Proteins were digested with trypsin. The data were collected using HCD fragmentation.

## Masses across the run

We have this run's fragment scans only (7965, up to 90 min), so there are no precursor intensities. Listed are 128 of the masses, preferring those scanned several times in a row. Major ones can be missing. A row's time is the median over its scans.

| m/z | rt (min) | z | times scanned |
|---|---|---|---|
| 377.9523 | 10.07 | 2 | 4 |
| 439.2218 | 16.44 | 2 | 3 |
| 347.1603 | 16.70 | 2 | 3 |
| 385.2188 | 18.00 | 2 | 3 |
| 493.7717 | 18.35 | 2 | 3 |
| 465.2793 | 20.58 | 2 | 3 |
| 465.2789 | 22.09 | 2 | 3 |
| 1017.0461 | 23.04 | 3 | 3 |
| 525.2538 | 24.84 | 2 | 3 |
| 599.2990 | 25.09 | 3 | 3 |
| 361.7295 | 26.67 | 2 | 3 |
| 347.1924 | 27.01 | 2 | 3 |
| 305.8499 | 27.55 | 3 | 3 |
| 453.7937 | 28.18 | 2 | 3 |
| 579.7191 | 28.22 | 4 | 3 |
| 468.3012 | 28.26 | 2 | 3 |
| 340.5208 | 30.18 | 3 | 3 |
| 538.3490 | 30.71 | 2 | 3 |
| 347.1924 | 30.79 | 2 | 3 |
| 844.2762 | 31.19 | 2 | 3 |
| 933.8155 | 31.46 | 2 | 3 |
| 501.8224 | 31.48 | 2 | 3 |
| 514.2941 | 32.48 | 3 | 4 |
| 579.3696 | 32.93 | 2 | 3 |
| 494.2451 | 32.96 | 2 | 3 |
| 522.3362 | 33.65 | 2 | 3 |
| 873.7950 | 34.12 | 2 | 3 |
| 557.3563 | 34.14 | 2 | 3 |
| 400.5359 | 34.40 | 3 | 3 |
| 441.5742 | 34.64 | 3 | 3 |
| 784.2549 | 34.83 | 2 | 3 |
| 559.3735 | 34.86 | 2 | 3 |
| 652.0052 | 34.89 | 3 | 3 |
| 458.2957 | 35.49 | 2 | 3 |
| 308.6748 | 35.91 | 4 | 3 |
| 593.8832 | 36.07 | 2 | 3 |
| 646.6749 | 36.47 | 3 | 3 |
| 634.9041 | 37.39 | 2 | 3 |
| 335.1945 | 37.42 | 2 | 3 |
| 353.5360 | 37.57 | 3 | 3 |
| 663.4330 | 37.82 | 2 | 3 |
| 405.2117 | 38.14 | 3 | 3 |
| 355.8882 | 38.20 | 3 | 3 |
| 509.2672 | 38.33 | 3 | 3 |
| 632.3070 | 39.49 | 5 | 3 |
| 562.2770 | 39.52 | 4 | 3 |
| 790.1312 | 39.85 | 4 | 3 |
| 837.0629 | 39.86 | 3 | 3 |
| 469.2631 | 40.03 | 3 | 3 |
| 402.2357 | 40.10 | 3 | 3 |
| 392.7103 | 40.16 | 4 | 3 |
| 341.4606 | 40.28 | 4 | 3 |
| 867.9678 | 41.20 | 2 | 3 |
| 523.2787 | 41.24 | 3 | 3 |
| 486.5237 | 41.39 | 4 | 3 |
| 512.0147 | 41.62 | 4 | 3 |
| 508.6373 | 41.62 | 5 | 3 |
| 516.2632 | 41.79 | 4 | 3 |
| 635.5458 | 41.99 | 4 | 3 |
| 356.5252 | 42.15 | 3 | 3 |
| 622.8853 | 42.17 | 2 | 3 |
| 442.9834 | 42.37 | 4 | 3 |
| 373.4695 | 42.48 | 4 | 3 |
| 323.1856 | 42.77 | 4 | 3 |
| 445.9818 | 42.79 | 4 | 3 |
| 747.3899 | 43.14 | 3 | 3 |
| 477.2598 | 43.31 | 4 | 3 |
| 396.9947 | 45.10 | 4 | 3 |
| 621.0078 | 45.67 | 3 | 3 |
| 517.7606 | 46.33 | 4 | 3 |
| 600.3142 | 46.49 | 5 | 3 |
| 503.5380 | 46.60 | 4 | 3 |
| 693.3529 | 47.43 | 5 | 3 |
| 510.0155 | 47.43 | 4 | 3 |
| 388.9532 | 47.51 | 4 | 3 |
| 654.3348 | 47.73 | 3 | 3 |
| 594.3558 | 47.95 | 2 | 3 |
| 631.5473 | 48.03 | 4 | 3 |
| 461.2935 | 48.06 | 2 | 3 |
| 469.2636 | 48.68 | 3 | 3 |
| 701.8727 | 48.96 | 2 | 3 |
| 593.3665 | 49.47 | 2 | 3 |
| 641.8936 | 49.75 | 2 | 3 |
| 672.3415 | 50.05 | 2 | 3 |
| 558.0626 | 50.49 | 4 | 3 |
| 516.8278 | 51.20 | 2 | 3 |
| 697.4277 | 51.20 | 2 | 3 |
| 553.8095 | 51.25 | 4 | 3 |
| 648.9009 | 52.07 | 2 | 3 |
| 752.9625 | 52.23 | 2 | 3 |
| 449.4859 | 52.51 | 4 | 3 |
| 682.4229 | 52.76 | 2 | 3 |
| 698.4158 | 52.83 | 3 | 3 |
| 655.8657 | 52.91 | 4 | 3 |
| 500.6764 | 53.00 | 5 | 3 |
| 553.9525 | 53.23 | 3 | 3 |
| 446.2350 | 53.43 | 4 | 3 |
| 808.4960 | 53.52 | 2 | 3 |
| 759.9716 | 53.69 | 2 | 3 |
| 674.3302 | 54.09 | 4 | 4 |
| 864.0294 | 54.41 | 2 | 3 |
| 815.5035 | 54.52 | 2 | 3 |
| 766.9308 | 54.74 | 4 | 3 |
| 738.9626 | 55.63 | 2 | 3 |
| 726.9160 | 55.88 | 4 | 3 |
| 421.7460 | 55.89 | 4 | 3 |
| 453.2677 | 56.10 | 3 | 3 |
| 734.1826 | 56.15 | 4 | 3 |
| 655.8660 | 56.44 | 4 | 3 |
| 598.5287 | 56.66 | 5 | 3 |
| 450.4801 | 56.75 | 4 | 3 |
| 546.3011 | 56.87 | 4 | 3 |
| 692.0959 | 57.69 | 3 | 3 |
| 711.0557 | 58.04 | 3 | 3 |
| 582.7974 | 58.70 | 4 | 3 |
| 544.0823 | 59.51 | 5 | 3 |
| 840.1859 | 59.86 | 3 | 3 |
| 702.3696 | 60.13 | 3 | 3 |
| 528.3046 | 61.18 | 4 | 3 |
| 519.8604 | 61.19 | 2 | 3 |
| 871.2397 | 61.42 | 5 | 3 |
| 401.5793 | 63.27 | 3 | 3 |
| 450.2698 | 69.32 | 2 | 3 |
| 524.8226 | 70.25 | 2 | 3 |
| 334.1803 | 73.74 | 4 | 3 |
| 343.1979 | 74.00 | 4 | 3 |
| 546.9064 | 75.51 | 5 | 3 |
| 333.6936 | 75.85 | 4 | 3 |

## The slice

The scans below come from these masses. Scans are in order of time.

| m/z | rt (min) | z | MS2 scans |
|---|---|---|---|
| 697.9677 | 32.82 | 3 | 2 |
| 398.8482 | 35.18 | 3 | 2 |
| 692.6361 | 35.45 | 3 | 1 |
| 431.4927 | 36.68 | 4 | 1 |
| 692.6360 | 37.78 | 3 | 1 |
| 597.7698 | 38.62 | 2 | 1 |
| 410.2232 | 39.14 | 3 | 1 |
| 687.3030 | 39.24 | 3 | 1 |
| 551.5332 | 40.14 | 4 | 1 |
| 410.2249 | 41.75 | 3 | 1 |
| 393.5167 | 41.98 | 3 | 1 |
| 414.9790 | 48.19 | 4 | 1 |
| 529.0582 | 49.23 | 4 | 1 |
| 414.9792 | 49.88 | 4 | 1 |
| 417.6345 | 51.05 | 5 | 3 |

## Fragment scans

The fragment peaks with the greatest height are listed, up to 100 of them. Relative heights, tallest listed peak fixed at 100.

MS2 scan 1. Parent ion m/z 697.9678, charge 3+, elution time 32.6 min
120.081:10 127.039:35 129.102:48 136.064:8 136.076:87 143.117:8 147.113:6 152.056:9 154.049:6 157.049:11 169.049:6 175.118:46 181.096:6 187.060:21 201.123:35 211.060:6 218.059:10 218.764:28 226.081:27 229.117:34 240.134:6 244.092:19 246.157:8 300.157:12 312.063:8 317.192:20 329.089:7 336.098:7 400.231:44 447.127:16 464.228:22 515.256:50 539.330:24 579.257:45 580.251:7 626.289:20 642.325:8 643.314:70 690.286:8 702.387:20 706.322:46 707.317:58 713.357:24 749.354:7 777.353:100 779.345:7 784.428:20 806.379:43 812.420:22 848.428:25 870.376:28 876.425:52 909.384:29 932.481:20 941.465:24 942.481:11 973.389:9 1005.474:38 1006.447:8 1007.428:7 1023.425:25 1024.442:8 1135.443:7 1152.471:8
Peak identities:
Y immonium 136.076
y1 175.118
y2 246.157
internal VEA 300.157
y3 317.192
y4-CH4SO 400.231
y4 464.228
y5-CH4SO 515.256
y5 579.257
b6-CH4SO 642.325
y6-CH4SO 643.314
y6-NH3 690.286
b6 706.322
y6 707.317
b7-CH4SO 713.357
b7 777.353
y7-CH4SO 806.379
a8 848.428
y7 870.376
b8 876.425
y8-CH4SO 909.384
b9-CH4SO 941.465
y8 973.389
b9 1005.474
y10-CH4SO 1152.471
Candidate: SM[+15.9949]SRVEAVENCYQDM[+15.9949]AAR
Certainty: probable

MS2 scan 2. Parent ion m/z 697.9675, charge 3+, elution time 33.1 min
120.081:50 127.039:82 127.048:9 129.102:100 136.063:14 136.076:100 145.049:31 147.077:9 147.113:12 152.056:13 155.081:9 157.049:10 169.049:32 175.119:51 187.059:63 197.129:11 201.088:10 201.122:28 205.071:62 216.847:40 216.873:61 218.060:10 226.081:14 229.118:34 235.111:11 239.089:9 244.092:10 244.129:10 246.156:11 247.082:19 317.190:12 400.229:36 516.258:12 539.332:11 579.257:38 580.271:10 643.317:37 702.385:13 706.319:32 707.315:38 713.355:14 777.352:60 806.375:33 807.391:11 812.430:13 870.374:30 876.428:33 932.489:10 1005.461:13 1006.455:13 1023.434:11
Same precursor as scan 1. Recurring here: scan 1's b8, b9, y1, y2, y3, y5, y6 and y7.
Peak identities:
Y immonium 136.076
y1 175.119
y2 246.156
y3 317.190
y4-CH4SO 400.229
y5 579.257
y6-CH4SO 643.317
b6 706.319
y6 707.315
b7-CH4SO 713.355
b7 777.352
y7-CH4SO 806.375
b8-CH4SO 812.430
y7 870.374
b8 876.428
b9 1005.461
y9-CH4SO 1023.434
Candidate: SM[+15.9949]SRVEAVENCYQDM[+15.9949]AAR
Certainty: probable

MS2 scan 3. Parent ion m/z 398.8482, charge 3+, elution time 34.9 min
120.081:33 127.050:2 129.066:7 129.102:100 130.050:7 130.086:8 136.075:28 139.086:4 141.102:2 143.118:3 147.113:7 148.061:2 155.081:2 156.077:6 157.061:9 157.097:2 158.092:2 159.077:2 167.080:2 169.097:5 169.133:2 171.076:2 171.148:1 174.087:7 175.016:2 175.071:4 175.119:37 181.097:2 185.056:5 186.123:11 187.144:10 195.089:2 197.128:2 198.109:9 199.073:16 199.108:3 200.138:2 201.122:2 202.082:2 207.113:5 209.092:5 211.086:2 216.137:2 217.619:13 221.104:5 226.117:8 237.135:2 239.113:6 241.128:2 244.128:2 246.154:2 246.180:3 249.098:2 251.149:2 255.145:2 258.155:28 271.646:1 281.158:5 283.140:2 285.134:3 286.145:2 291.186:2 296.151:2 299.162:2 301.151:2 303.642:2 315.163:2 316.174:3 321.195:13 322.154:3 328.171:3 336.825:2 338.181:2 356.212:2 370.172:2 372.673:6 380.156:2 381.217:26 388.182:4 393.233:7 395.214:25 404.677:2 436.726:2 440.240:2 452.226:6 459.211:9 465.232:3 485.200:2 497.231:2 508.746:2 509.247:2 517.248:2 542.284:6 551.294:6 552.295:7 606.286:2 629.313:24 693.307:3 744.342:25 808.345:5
Peak identities:
F immonium 120.081
y1-NH3 158.092
a2 174.087
y1 175.119
b2-NH3 185.056
b2 202.082
y2-CH4SO 258.155
y4-CH4SO^2 271.646
y4^2 303.642
y2 322.154
b4-NH3 370.172
y6-CH4SO^2 372.673
y3-CH4SO 395.214
y6^2 404.677
y3 459.211
y8-CH4SO^2 465.232
b5-NH3 485.200
y8^2 497.231
y4-CH4SO 542.284
y4 606.286
y5-CH4SO 629.313
y5 693.307
y6-CH4SO 744.342
y6 808.345
Candidate: NSGKDSFHM(ox)R
Certainty: secure

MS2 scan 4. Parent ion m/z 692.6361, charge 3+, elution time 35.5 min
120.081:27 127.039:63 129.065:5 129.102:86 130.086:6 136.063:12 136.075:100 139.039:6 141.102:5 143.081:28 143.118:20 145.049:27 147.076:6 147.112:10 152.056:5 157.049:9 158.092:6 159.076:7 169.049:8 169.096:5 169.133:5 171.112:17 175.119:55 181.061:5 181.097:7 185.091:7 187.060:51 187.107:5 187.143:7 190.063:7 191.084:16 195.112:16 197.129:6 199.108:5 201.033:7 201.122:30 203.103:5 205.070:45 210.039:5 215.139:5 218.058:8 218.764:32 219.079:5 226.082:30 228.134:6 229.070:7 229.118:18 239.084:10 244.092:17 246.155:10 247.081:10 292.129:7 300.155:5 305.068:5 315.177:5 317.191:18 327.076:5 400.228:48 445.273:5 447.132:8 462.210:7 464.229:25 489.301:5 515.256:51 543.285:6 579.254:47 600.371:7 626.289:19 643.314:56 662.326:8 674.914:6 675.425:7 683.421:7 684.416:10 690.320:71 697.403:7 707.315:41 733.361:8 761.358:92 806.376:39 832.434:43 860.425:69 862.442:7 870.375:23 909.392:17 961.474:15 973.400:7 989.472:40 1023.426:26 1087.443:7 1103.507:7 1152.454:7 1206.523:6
Against scan 2, this peptide measures about 15.99 Da lighter. The peaks in common include scan 2's y1, y2, y3, y5, y6 and y7. Shifted by that mass: that scan's b6 to 690.320, b7 to 761.358, b8 to 860.425, b9 to 989.472.
Peak identities:
Y immonium 136.075
y1-NH3 158.092
y1 175.119
a2 191.084
b2 219.079
y2 246.155
internal VEA 300.155
y3 317.191
y4-CH4SO 400.228
b4 462.210
y4 464.229
y5-CH4SO 515.256
y5 579.254
y6-CH4SO 643.314
a6 662.326
b6 690.320
y6 707.315
a7 733.361
b7 761.358
y7-CH4SO 806.376
a8 832.434
b8 860.425
y7 870.375
a9 961.474
b9 989.472
y9-CH4SO 1023.426
b10 1103.507
b11 1206.523
Candidate: SMSRVEAVENCYQDM[+15.9949]AAR
Certainty: probable

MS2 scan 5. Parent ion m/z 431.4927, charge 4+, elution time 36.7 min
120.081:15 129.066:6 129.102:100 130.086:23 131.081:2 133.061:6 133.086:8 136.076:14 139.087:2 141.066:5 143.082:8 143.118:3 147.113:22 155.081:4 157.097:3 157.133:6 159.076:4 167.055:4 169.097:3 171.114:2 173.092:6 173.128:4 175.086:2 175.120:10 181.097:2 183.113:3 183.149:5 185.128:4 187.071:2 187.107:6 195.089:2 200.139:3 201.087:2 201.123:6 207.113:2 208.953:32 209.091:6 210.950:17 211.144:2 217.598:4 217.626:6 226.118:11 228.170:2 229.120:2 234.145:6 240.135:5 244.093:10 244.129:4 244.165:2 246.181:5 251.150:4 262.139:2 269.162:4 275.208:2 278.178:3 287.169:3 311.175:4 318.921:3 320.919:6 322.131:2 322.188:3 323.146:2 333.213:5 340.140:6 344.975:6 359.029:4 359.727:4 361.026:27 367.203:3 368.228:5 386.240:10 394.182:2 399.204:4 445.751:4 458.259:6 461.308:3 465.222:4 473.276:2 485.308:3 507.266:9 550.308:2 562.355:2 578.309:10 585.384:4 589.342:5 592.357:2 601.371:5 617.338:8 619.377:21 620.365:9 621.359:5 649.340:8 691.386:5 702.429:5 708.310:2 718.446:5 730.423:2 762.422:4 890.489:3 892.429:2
Peak identities:
y1-H2O 129.102
y1-NH3 130.086
y1 147.113
a2 157.133
b2 185.128
y2 234.145
y3 333.213
y7^2 359.727
b11^2 445.751
y4 461.308
y5 562.355
y6-H2O 601.371
y6 619.377
b8 691.386
y7 718.446
b9 762.422
b11 890.489
Candidate: LALHGGAAAAGDVGTKVSK
Certainty: secure

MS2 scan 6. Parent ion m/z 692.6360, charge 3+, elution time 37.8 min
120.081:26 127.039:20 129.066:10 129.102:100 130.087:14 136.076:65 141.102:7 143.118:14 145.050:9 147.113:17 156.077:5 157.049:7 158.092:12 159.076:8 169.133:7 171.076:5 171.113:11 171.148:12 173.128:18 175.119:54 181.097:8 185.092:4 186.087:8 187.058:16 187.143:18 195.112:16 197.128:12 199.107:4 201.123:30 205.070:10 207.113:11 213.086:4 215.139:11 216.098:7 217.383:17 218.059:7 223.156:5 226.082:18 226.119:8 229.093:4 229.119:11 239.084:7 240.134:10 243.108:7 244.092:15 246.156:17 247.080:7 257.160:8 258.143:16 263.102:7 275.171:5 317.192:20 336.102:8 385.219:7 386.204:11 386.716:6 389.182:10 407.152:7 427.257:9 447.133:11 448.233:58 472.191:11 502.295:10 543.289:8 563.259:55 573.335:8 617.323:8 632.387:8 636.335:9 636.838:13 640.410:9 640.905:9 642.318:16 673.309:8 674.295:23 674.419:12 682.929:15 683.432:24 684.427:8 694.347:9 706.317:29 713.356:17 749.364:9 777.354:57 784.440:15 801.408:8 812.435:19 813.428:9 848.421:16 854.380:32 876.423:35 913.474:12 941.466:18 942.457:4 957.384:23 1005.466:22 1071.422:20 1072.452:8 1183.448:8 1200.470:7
Same precursor as scan 4, but 2 min later. A modification may sit on another residue here, which would move the fragments between the two sites. Recurring here: scan 4's y1, y2 and y3.
Peak identities:
Y immonium 136.076
y1-NH3 158.092
b2-CH4SO 171.076
y1 175.119
y2 246.156
y3 317.192
internal RVE 385.219
b7^2 389.182
internal YQD 407.152
y4 448.233
y5 563.259
b6-CH4SO 642.318
y6-H2O 673.309
y6-NH3 674.295
b6 706.317
b7-CH4SO 713.356
a7 749.364
b7 777.354
a8 848.421
y7 854.380
b8 876.423
b9-CH4SO 941.466
y8 957.384
b9 1005.466
y9 1071.422
y10-NH3 1183.448
y10 1200.470
Candidate: SM[+15.9949]SRVEAVENCYQDMAAR
Certainty: probable

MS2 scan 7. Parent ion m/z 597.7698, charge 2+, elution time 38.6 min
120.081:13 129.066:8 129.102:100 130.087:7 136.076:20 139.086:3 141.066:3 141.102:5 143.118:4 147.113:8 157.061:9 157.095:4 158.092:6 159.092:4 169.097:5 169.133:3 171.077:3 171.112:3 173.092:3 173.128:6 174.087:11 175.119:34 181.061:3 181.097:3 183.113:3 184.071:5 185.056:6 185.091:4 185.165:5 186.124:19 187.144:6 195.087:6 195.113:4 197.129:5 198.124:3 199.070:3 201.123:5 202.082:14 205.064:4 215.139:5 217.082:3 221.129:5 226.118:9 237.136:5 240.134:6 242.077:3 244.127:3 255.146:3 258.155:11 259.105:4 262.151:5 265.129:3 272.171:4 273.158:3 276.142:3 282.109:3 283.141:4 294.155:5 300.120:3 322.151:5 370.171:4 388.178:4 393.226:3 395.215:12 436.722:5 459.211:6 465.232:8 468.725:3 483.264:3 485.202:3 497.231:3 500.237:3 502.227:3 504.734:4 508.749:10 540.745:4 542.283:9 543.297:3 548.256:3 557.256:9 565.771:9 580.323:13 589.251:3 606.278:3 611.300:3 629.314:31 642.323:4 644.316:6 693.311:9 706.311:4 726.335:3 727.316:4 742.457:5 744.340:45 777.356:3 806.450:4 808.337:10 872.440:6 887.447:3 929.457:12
Same neutral mass as scan 3, at another charge, but 4 min later. Shared peaks include that scan's b2, y1, y2, y3, y4, y5, y6 and y8^2.
Peak identities:
F immonium 120.081
y1-NH3 158.092
a2 174.087
y1 175.119
b2-H2O 184.071
b2-NH3 185.056
b2 202.082
b3-NH3 242.077
y2-CH4SO 258.155
b3 259.105
y2 322.151
b4-NH3 370.171
y3-CH4SO 395.215
y7-CH4SO^2 436.722
y3 459.211
y8-CH4SO^2 465.232
y7^2 468.725
b5-NH3 485.202
y8^2 497.231
b5 502.227
y9-CH4SO^2 508.749
y9^2 540.745
y4-CH4SO 542.283
prec-CH4SO^2 565.771
b6 589.251
y4 606.278
y5-CH4SO 629.314
y5 693.311
y6-CH4SO 744.340
y6 808.337
y7-CH4SO 872.440
y8-CH4SO 929.457
Candidate: NSGKDSFHM(ox)R
Certainty: secure

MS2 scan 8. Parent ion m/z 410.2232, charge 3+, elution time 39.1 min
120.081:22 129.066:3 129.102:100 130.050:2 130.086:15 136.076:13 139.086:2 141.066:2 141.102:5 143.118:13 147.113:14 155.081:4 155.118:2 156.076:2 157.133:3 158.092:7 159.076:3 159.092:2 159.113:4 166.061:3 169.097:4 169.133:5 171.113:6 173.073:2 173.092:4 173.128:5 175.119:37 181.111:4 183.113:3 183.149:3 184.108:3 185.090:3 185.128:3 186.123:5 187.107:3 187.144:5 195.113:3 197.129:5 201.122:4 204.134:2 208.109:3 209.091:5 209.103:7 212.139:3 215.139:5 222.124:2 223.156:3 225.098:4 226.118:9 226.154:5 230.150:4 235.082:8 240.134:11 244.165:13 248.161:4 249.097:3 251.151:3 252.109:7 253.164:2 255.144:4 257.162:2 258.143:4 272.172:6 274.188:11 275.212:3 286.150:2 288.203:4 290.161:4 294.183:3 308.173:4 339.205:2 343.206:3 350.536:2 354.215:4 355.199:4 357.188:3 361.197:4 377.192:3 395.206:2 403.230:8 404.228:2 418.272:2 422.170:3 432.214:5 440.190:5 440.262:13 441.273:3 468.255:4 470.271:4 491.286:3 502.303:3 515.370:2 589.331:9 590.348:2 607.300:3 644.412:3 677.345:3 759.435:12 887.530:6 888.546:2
Peak identities:
y1-H2O 129.102
y1-NH3 130.086
y1 147.113
y2-H2O 226.154
b2-NH3 235.082
y2 244.165
b2 252.109
y3-H2O 354.215
y3-NH3 355.199
y7^2 404.228
b6 607.300
Candidate: NHGIGQHIQPK
Certainty: probable
Probable co-eluting peptide: VNKKGISVEVR [z=3] - y1 175.119, y2 274.188, y3 403.230, y5 589.331, y7 759.435, y8 887.530

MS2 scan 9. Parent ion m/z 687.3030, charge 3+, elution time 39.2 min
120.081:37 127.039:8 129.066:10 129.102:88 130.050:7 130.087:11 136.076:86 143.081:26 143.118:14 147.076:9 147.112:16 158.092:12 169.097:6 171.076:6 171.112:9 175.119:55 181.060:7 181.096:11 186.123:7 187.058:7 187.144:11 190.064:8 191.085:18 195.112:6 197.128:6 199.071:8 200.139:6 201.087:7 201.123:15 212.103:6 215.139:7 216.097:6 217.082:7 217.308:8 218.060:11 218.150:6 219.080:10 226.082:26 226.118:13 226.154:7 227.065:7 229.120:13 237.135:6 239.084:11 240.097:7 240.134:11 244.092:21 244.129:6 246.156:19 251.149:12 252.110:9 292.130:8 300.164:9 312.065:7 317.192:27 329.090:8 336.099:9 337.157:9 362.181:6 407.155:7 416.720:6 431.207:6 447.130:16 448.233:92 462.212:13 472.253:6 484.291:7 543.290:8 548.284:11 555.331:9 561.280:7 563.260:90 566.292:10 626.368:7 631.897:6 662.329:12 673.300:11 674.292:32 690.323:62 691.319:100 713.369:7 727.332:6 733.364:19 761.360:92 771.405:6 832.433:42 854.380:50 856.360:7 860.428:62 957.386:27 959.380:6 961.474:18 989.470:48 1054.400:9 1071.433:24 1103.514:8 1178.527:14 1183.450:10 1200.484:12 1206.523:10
Compared with scan 6, this peptide measures about 16.00 Da lighter. Recurring here: that scan's y2, y3, y4, y5, y7, y8, y9 and y10. Moved by the same mass: that scan's b6 to 690.323, b7 to 761.360, b8 to 860.428, b9 to 989.470.
Peak identities:
Y immonium 136.076
internal AA 143.081
internal AV-CO 143.118
y1-NH3 158.092
internal AV 171.112
y1 175.119
internal NC-CO 190.064
a2 191.085
internal EA 201.087
internal VE-CO 201.123
internal EN-CO 216.097
internal NC 218.060
b2 219.080
internal EN-H2O 226.082
internal VE 229.120
internal EN 244.092
y2 246.156
internal YQ 292.130
y3-NH3 300.164
y3 317.192
internal YQD 407.155
y4-NH3 431.207
y4 448.233
b4 462.212
internal SRVE 472.253
b5 561.280
y5 563.260
a6 662.329
b6-NH3 673.300
y6-NH3 674.292
b6 690.323
y6 691.319
a7 733.364
b7 761.360
a8 832.433
y7 854.380
b8 860.428
y8 957.386
a9 961.474
b9 989.470
y9-NH3 1054.400
y9 1071.433
b10 1103.514
a11 1178.527
y10-NH3 1183.450
y10 1200.484
b11 1206.523
Candidate: SMSRVEAVENCYQDMAAR
Certainty: probable

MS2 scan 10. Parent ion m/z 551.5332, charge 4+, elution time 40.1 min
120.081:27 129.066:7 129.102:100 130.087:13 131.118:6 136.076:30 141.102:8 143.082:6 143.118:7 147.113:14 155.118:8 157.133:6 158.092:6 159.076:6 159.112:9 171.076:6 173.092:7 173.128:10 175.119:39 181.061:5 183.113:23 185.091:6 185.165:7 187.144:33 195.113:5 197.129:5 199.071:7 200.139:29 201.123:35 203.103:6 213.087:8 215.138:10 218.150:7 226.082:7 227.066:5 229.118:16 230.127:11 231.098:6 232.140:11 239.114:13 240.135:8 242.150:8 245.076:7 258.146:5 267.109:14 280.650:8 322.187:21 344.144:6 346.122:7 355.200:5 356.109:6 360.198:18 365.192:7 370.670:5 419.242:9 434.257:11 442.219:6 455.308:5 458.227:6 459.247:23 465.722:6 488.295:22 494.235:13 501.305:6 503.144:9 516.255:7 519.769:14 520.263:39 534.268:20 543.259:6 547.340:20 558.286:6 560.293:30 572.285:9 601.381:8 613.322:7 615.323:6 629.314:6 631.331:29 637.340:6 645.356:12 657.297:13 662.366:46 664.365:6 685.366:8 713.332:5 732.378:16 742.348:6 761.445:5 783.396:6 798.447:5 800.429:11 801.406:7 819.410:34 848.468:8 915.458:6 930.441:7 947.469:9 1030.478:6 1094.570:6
Peak identities:
F immonium 120.081
y1-NH3 158.092
y1 175.119
a2 201.123
b2 229.118
y3^2 230.127
y4^2 280.650
y2 322.187
b3 344.144
internal TED 346.122
y3-NH3 442.219
internal LRGK 455.308
y3 459.247
y8-NH3^2 465.722
y4 560.293
b10^2 572.285
y5 631.331
y6 732.378
b7 798.447
y7-H2O 801.406
y7 819.410
y8-NH3 930.441
y8 947.469
Candidate: LDDLRGKTEDLQSTATHFR
Certainty: secure

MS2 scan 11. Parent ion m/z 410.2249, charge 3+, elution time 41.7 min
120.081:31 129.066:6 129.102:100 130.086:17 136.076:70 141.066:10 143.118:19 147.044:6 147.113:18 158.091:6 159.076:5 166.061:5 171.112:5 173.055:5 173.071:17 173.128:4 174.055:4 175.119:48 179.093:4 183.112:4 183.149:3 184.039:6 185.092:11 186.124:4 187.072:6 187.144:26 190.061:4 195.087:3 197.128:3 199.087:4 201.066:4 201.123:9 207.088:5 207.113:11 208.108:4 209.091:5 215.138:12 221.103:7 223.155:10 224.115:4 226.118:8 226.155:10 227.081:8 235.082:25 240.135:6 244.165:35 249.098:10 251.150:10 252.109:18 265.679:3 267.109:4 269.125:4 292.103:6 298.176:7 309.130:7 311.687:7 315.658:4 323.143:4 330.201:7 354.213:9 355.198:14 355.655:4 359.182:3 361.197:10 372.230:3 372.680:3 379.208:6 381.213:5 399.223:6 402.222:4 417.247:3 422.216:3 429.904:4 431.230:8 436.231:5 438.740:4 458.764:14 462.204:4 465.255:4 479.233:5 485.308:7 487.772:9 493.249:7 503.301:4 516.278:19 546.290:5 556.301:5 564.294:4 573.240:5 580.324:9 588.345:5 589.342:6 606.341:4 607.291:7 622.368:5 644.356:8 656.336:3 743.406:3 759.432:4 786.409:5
Same precursor as scan 8, but 3 min later. Recurring here: that scan's b2, b6, y1 and y2.
Peak identities:
y1-H2O 129.102
y1-NH3 130.086
y1 147.113
a2 224.115
y2-H2O 226.155
b2-NH3 235.082
y2 244.165
b2 252.109
b3-NH3 292.103
b3 309.130
y5^2 311.687
internal GQH 323.143
y3-H2O 354.213
y3-NH3 355.198
b7^2 372.680
internal QHI 379.208
b4 422.216
internal IGQH 436.231
b5-NH3 462.204
b5 479.233
y4 485.308
b9^2 493.249
b6 607.291
y5 622.368
Candidate: NHGIGQHIQPK
Certainty: probable

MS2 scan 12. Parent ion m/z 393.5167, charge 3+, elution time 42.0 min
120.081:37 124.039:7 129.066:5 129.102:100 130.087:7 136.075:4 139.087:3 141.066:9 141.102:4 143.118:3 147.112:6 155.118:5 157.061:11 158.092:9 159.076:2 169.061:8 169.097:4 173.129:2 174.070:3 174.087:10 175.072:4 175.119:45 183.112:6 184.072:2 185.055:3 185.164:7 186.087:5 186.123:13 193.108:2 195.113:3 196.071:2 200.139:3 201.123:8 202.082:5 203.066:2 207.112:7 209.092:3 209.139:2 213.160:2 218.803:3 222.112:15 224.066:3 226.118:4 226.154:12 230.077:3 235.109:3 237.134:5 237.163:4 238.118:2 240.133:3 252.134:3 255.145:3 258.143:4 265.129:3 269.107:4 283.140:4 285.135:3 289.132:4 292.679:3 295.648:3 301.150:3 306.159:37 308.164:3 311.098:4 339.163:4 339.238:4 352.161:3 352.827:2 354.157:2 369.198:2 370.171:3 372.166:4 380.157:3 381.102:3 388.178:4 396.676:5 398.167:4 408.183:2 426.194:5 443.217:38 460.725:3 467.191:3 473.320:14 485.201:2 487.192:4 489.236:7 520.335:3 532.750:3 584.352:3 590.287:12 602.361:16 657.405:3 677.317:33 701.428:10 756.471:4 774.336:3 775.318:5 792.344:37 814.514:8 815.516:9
Compared with scan 3, this peptide measures about 15.99 Da lighter. Shared peaks include scan 3's b2 and y1. Moved by the same mass, divided by the ion's charge: scan 3's y2 to 306.159, y3 to 443.217, y4 to 590.287, y4^2 to 295.648, y5 to 677.317.
Peak identities:
F immonium 120.081
y1-NH3 158.092
a2 174.087
internal DS-CO 175.072
y1 175.119
b2-H2O 184.072
b2-NH3 185.055
internal GK 186.123
b2 202.082
internal DS 203.066
internal SF-CO 207.112
y3^2 222.112
internal SF 235.109
internal HM 269.107
internal FH 285.135
y2-NH3 289.132
y4^2 295.648
internal GKD 301.150
y2 306.159
y5^2 339.163
internal SFH-H2O 354.157
b4-NH3 370.171
internal SFH 372.166
y6^2 396.676
y3-NH3 426.194
y3 443.217
y7^2 460.725
b5-NH3 485.201
internal DSFH 487.192
y8^2 489.236
y9^2 532.750
y4 590.287
y5 677.317
y6-H2O 774.336
y6-NH3 775.318
y6 792.344
Candidate: NSGKDSFHMR
Certainty: secure
Probable co-eluting peptide: NANDLPKLVEGLKR [z=4] - b2 186.087, y4 473.320, y5 602.361, y6 701.428, y7 814.514

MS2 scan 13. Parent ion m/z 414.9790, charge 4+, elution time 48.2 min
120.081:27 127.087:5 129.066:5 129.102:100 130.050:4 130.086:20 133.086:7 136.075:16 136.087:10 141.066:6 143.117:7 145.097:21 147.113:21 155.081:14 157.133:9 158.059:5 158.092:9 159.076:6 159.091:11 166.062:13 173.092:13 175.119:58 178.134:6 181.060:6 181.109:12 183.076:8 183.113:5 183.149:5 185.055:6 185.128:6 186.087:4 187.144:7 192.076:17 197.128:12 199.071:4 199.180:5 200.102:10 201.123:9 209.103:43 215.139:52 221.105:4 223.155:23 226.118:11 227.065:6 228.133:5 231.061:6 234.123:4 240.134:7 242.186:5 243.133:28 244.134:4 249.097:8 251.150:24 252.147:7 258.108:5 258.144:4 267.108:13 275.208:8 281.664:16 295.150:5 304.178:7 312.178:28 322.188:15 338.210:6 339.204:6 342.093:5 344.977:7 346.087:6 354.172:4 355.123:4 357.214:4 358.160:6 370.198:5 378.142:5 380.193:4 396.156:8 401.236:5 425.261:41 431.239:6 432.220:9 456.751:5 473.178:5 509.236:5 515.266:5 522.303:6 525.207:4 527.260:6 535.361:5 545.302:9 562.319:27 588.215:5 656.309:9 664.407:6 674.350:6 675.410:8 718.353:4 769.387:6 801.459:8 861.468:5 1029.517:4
Peak identities:
F immonium 120.081
y1-H2O 129.102
y1-NH3 130.086
a2 145.097
y1 147.113
b2-H2O 155.081
b2 173.092
b3-H2O 226.118
b3 244.134
y2 275.208
b4-H2O 354.172
y6^2 401.236
y7-H2O^2 456.751
y8^2 522.303
y4 535.361
y5 664.407
y6 801.459
Candidate: ATAQELLEHEFLKK
Certainty: secure

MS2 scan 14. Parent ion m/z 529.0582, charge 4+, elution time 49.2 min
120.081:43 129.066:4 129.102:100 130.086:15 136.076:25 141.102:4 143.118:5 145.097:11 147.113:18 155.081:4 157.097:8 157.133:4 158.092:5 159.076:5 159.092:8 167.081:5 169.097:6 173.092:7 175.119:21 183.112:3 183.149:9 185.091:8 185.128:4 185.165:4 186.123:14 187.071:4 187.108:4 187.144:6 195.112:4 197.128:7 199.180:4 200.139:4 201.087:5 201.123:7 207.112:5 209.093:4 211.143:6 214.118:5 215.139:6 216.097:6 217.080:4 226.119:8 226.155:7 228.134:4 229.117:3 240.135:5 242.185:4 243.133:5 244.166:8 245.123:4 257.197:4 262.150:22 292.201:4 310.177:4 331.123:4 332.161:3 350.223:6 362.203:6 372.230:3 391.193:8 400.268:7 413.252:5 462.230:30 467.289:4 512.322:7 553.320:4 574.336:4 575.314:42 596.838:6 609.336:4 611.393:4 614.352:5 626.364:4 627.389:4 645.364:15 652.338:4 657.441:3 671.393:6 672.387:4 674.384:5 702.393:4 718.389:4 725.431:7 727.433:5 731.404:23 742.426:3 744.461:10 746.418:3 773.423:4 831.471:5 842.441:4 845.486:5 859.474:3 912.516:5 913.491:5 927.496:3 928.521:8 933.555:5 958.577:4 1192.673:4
Peak identities:
F immonium 120.081
a2 129.102
y1-NH3 130.086
y1 147.113
b2 157.097
y3-NH3^2 173.092
a3 257.197
internal DSQ 331.123
internal PSF 332.161
y3 362.203
b4 413.252
b5 512.322
y9^2 553.320
y10^2 596.838
b6 611.393
b12-NH3^2 626.364
y11^2 645.364
b7 725.431
y6 746.418
y7 845.486
y8 958.577
y10 1192.673
Candidate: VGKQVVNVPSFIVRLDSQK
Certainty: secure
Probable co-eluting peptide: KKIDELQGVIAESR [z=3] - y1 175.119, y2 262.150, y3 391.193, y4 462.230, y5 575.314, b5 614.352, y6 674.384, b6 727.433, y7 731.404, b8 912.516

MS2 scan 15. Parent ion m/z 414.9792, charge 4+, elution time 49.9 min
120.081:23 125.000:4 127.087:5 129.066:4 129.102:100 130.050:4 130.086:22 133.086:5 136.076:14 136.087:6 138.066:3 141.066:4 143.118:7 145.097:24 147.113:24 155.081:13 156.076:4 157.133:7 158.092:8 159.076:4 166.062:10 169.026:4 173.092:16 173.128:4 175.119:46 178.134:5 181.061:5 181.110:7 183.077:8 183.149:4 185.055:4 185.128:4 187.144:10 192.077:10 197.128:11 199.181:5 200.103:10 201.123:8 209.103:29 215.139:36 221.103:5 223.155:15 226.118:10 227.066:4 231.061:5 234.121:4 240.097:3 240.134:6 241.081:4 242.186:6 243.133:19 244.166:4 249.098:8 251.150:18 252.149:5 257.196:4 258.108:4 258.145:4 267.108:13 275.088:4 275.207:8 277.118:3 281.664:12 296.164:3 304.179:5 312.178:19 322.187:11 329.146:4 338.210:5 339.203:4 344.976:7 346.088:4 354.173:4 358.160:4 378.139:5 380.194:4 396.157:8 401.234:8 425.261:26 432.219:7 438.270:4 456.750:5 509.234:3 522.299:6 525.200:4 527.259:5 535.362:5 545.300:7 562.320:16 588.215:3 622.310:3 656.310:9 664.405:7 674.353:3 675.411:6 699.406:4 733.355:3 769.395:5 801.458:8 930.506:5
Same precursor as scan 13, but 2 min later. The peaks in common include that scan's b2, y1, y2, y4, y5, y6, y6^2 and y8^2.
Peak identities:
F immonium 120.081
y1-H2O 129.102
y1-NH3 130.086
a2 145.097
y1 147.113
b2-H2O 155.081
b2 173.092
b3-H2O 226.118
y2-H2O 257.196
y2 275.207
internal AQE 329.146
b4-H2O 354.173
internal LEH 380.194
y6^2 401.234
y7-H2O^2 456.750
internal LEHE 509.234
y8^2 522.299
internal HEFL 527.259
y4 535.362
y5 664.405
y6 801.458
y7 930.506
Candidate: ATAQELLEHEFLKK
Certainty: secure

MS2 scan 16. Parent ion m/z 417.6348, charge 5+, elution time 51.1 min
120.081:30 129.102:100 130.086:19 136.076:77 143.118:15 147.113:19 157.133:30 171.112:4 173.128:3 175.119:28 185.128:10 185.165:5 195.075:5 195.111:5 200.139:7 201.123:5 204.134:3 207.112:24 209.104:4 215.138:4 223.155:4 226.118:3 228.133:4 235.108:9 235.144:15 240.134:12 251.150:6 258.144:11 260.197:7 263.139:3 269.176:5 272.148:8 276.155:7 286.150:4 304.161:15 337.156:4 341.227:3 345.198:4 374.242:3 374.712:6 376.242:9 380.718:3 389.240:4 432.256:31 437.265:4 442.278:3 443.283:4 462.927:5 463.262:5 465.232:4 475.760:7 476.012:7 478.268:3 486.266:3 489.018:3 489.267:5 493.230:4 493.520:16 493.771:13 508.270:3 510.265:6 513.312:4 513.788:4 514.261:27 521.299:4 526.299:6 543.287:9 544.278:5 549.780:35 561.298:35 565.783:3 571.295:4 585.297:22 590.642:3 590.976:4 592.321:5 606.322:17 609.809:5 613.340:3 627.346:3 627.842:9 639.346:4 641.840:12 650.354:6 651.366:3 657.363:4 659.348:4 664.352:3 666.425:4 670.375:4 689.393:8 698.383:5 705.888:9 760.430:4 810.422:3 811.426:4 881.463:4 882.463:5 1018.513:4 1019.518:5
Peak identities: none
Candidate: none found

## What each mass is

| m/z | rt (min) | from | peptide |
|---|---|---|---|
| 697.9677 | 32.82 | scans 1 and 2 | SM[+15.9949]SRVEAVENCYQDM[+15.9949]AAR |
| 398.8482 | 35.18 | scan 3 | NSGKDSFHM(ox)R |
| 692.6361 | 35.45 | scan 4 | SMSRVEAVENCYQDM[+15.9949]AAR |
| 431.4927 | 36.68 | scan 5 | LALHGGAAAAGDVGTKVSK |
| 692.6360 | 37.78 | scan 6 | SM[+15.9949]SRVEAVENCYQDMAAR |
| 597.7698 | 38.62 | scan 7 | NSGKDSFHM(ox)R |
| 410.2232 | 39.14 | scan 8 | NHGIGQHIQPK |
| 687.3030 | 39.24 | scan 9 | SMSRVEAVENCYQDMAAR |
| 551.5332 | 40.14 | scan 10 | LDDLRGKTEDLQSTATHFR |
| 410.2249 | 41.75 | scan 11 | NHGIGQHIQPK |
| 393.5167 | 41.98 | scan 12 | NSGKDSFHMR |
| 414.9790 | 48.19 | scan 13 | ATAQELLEHEFLKK |
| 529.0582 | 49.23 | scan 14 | VGKQVVNVPSFIVRLDSQK |
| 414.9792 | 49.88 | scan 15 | ATAQELLEHEFLKK |
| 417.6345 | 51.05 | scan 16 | unlabelled |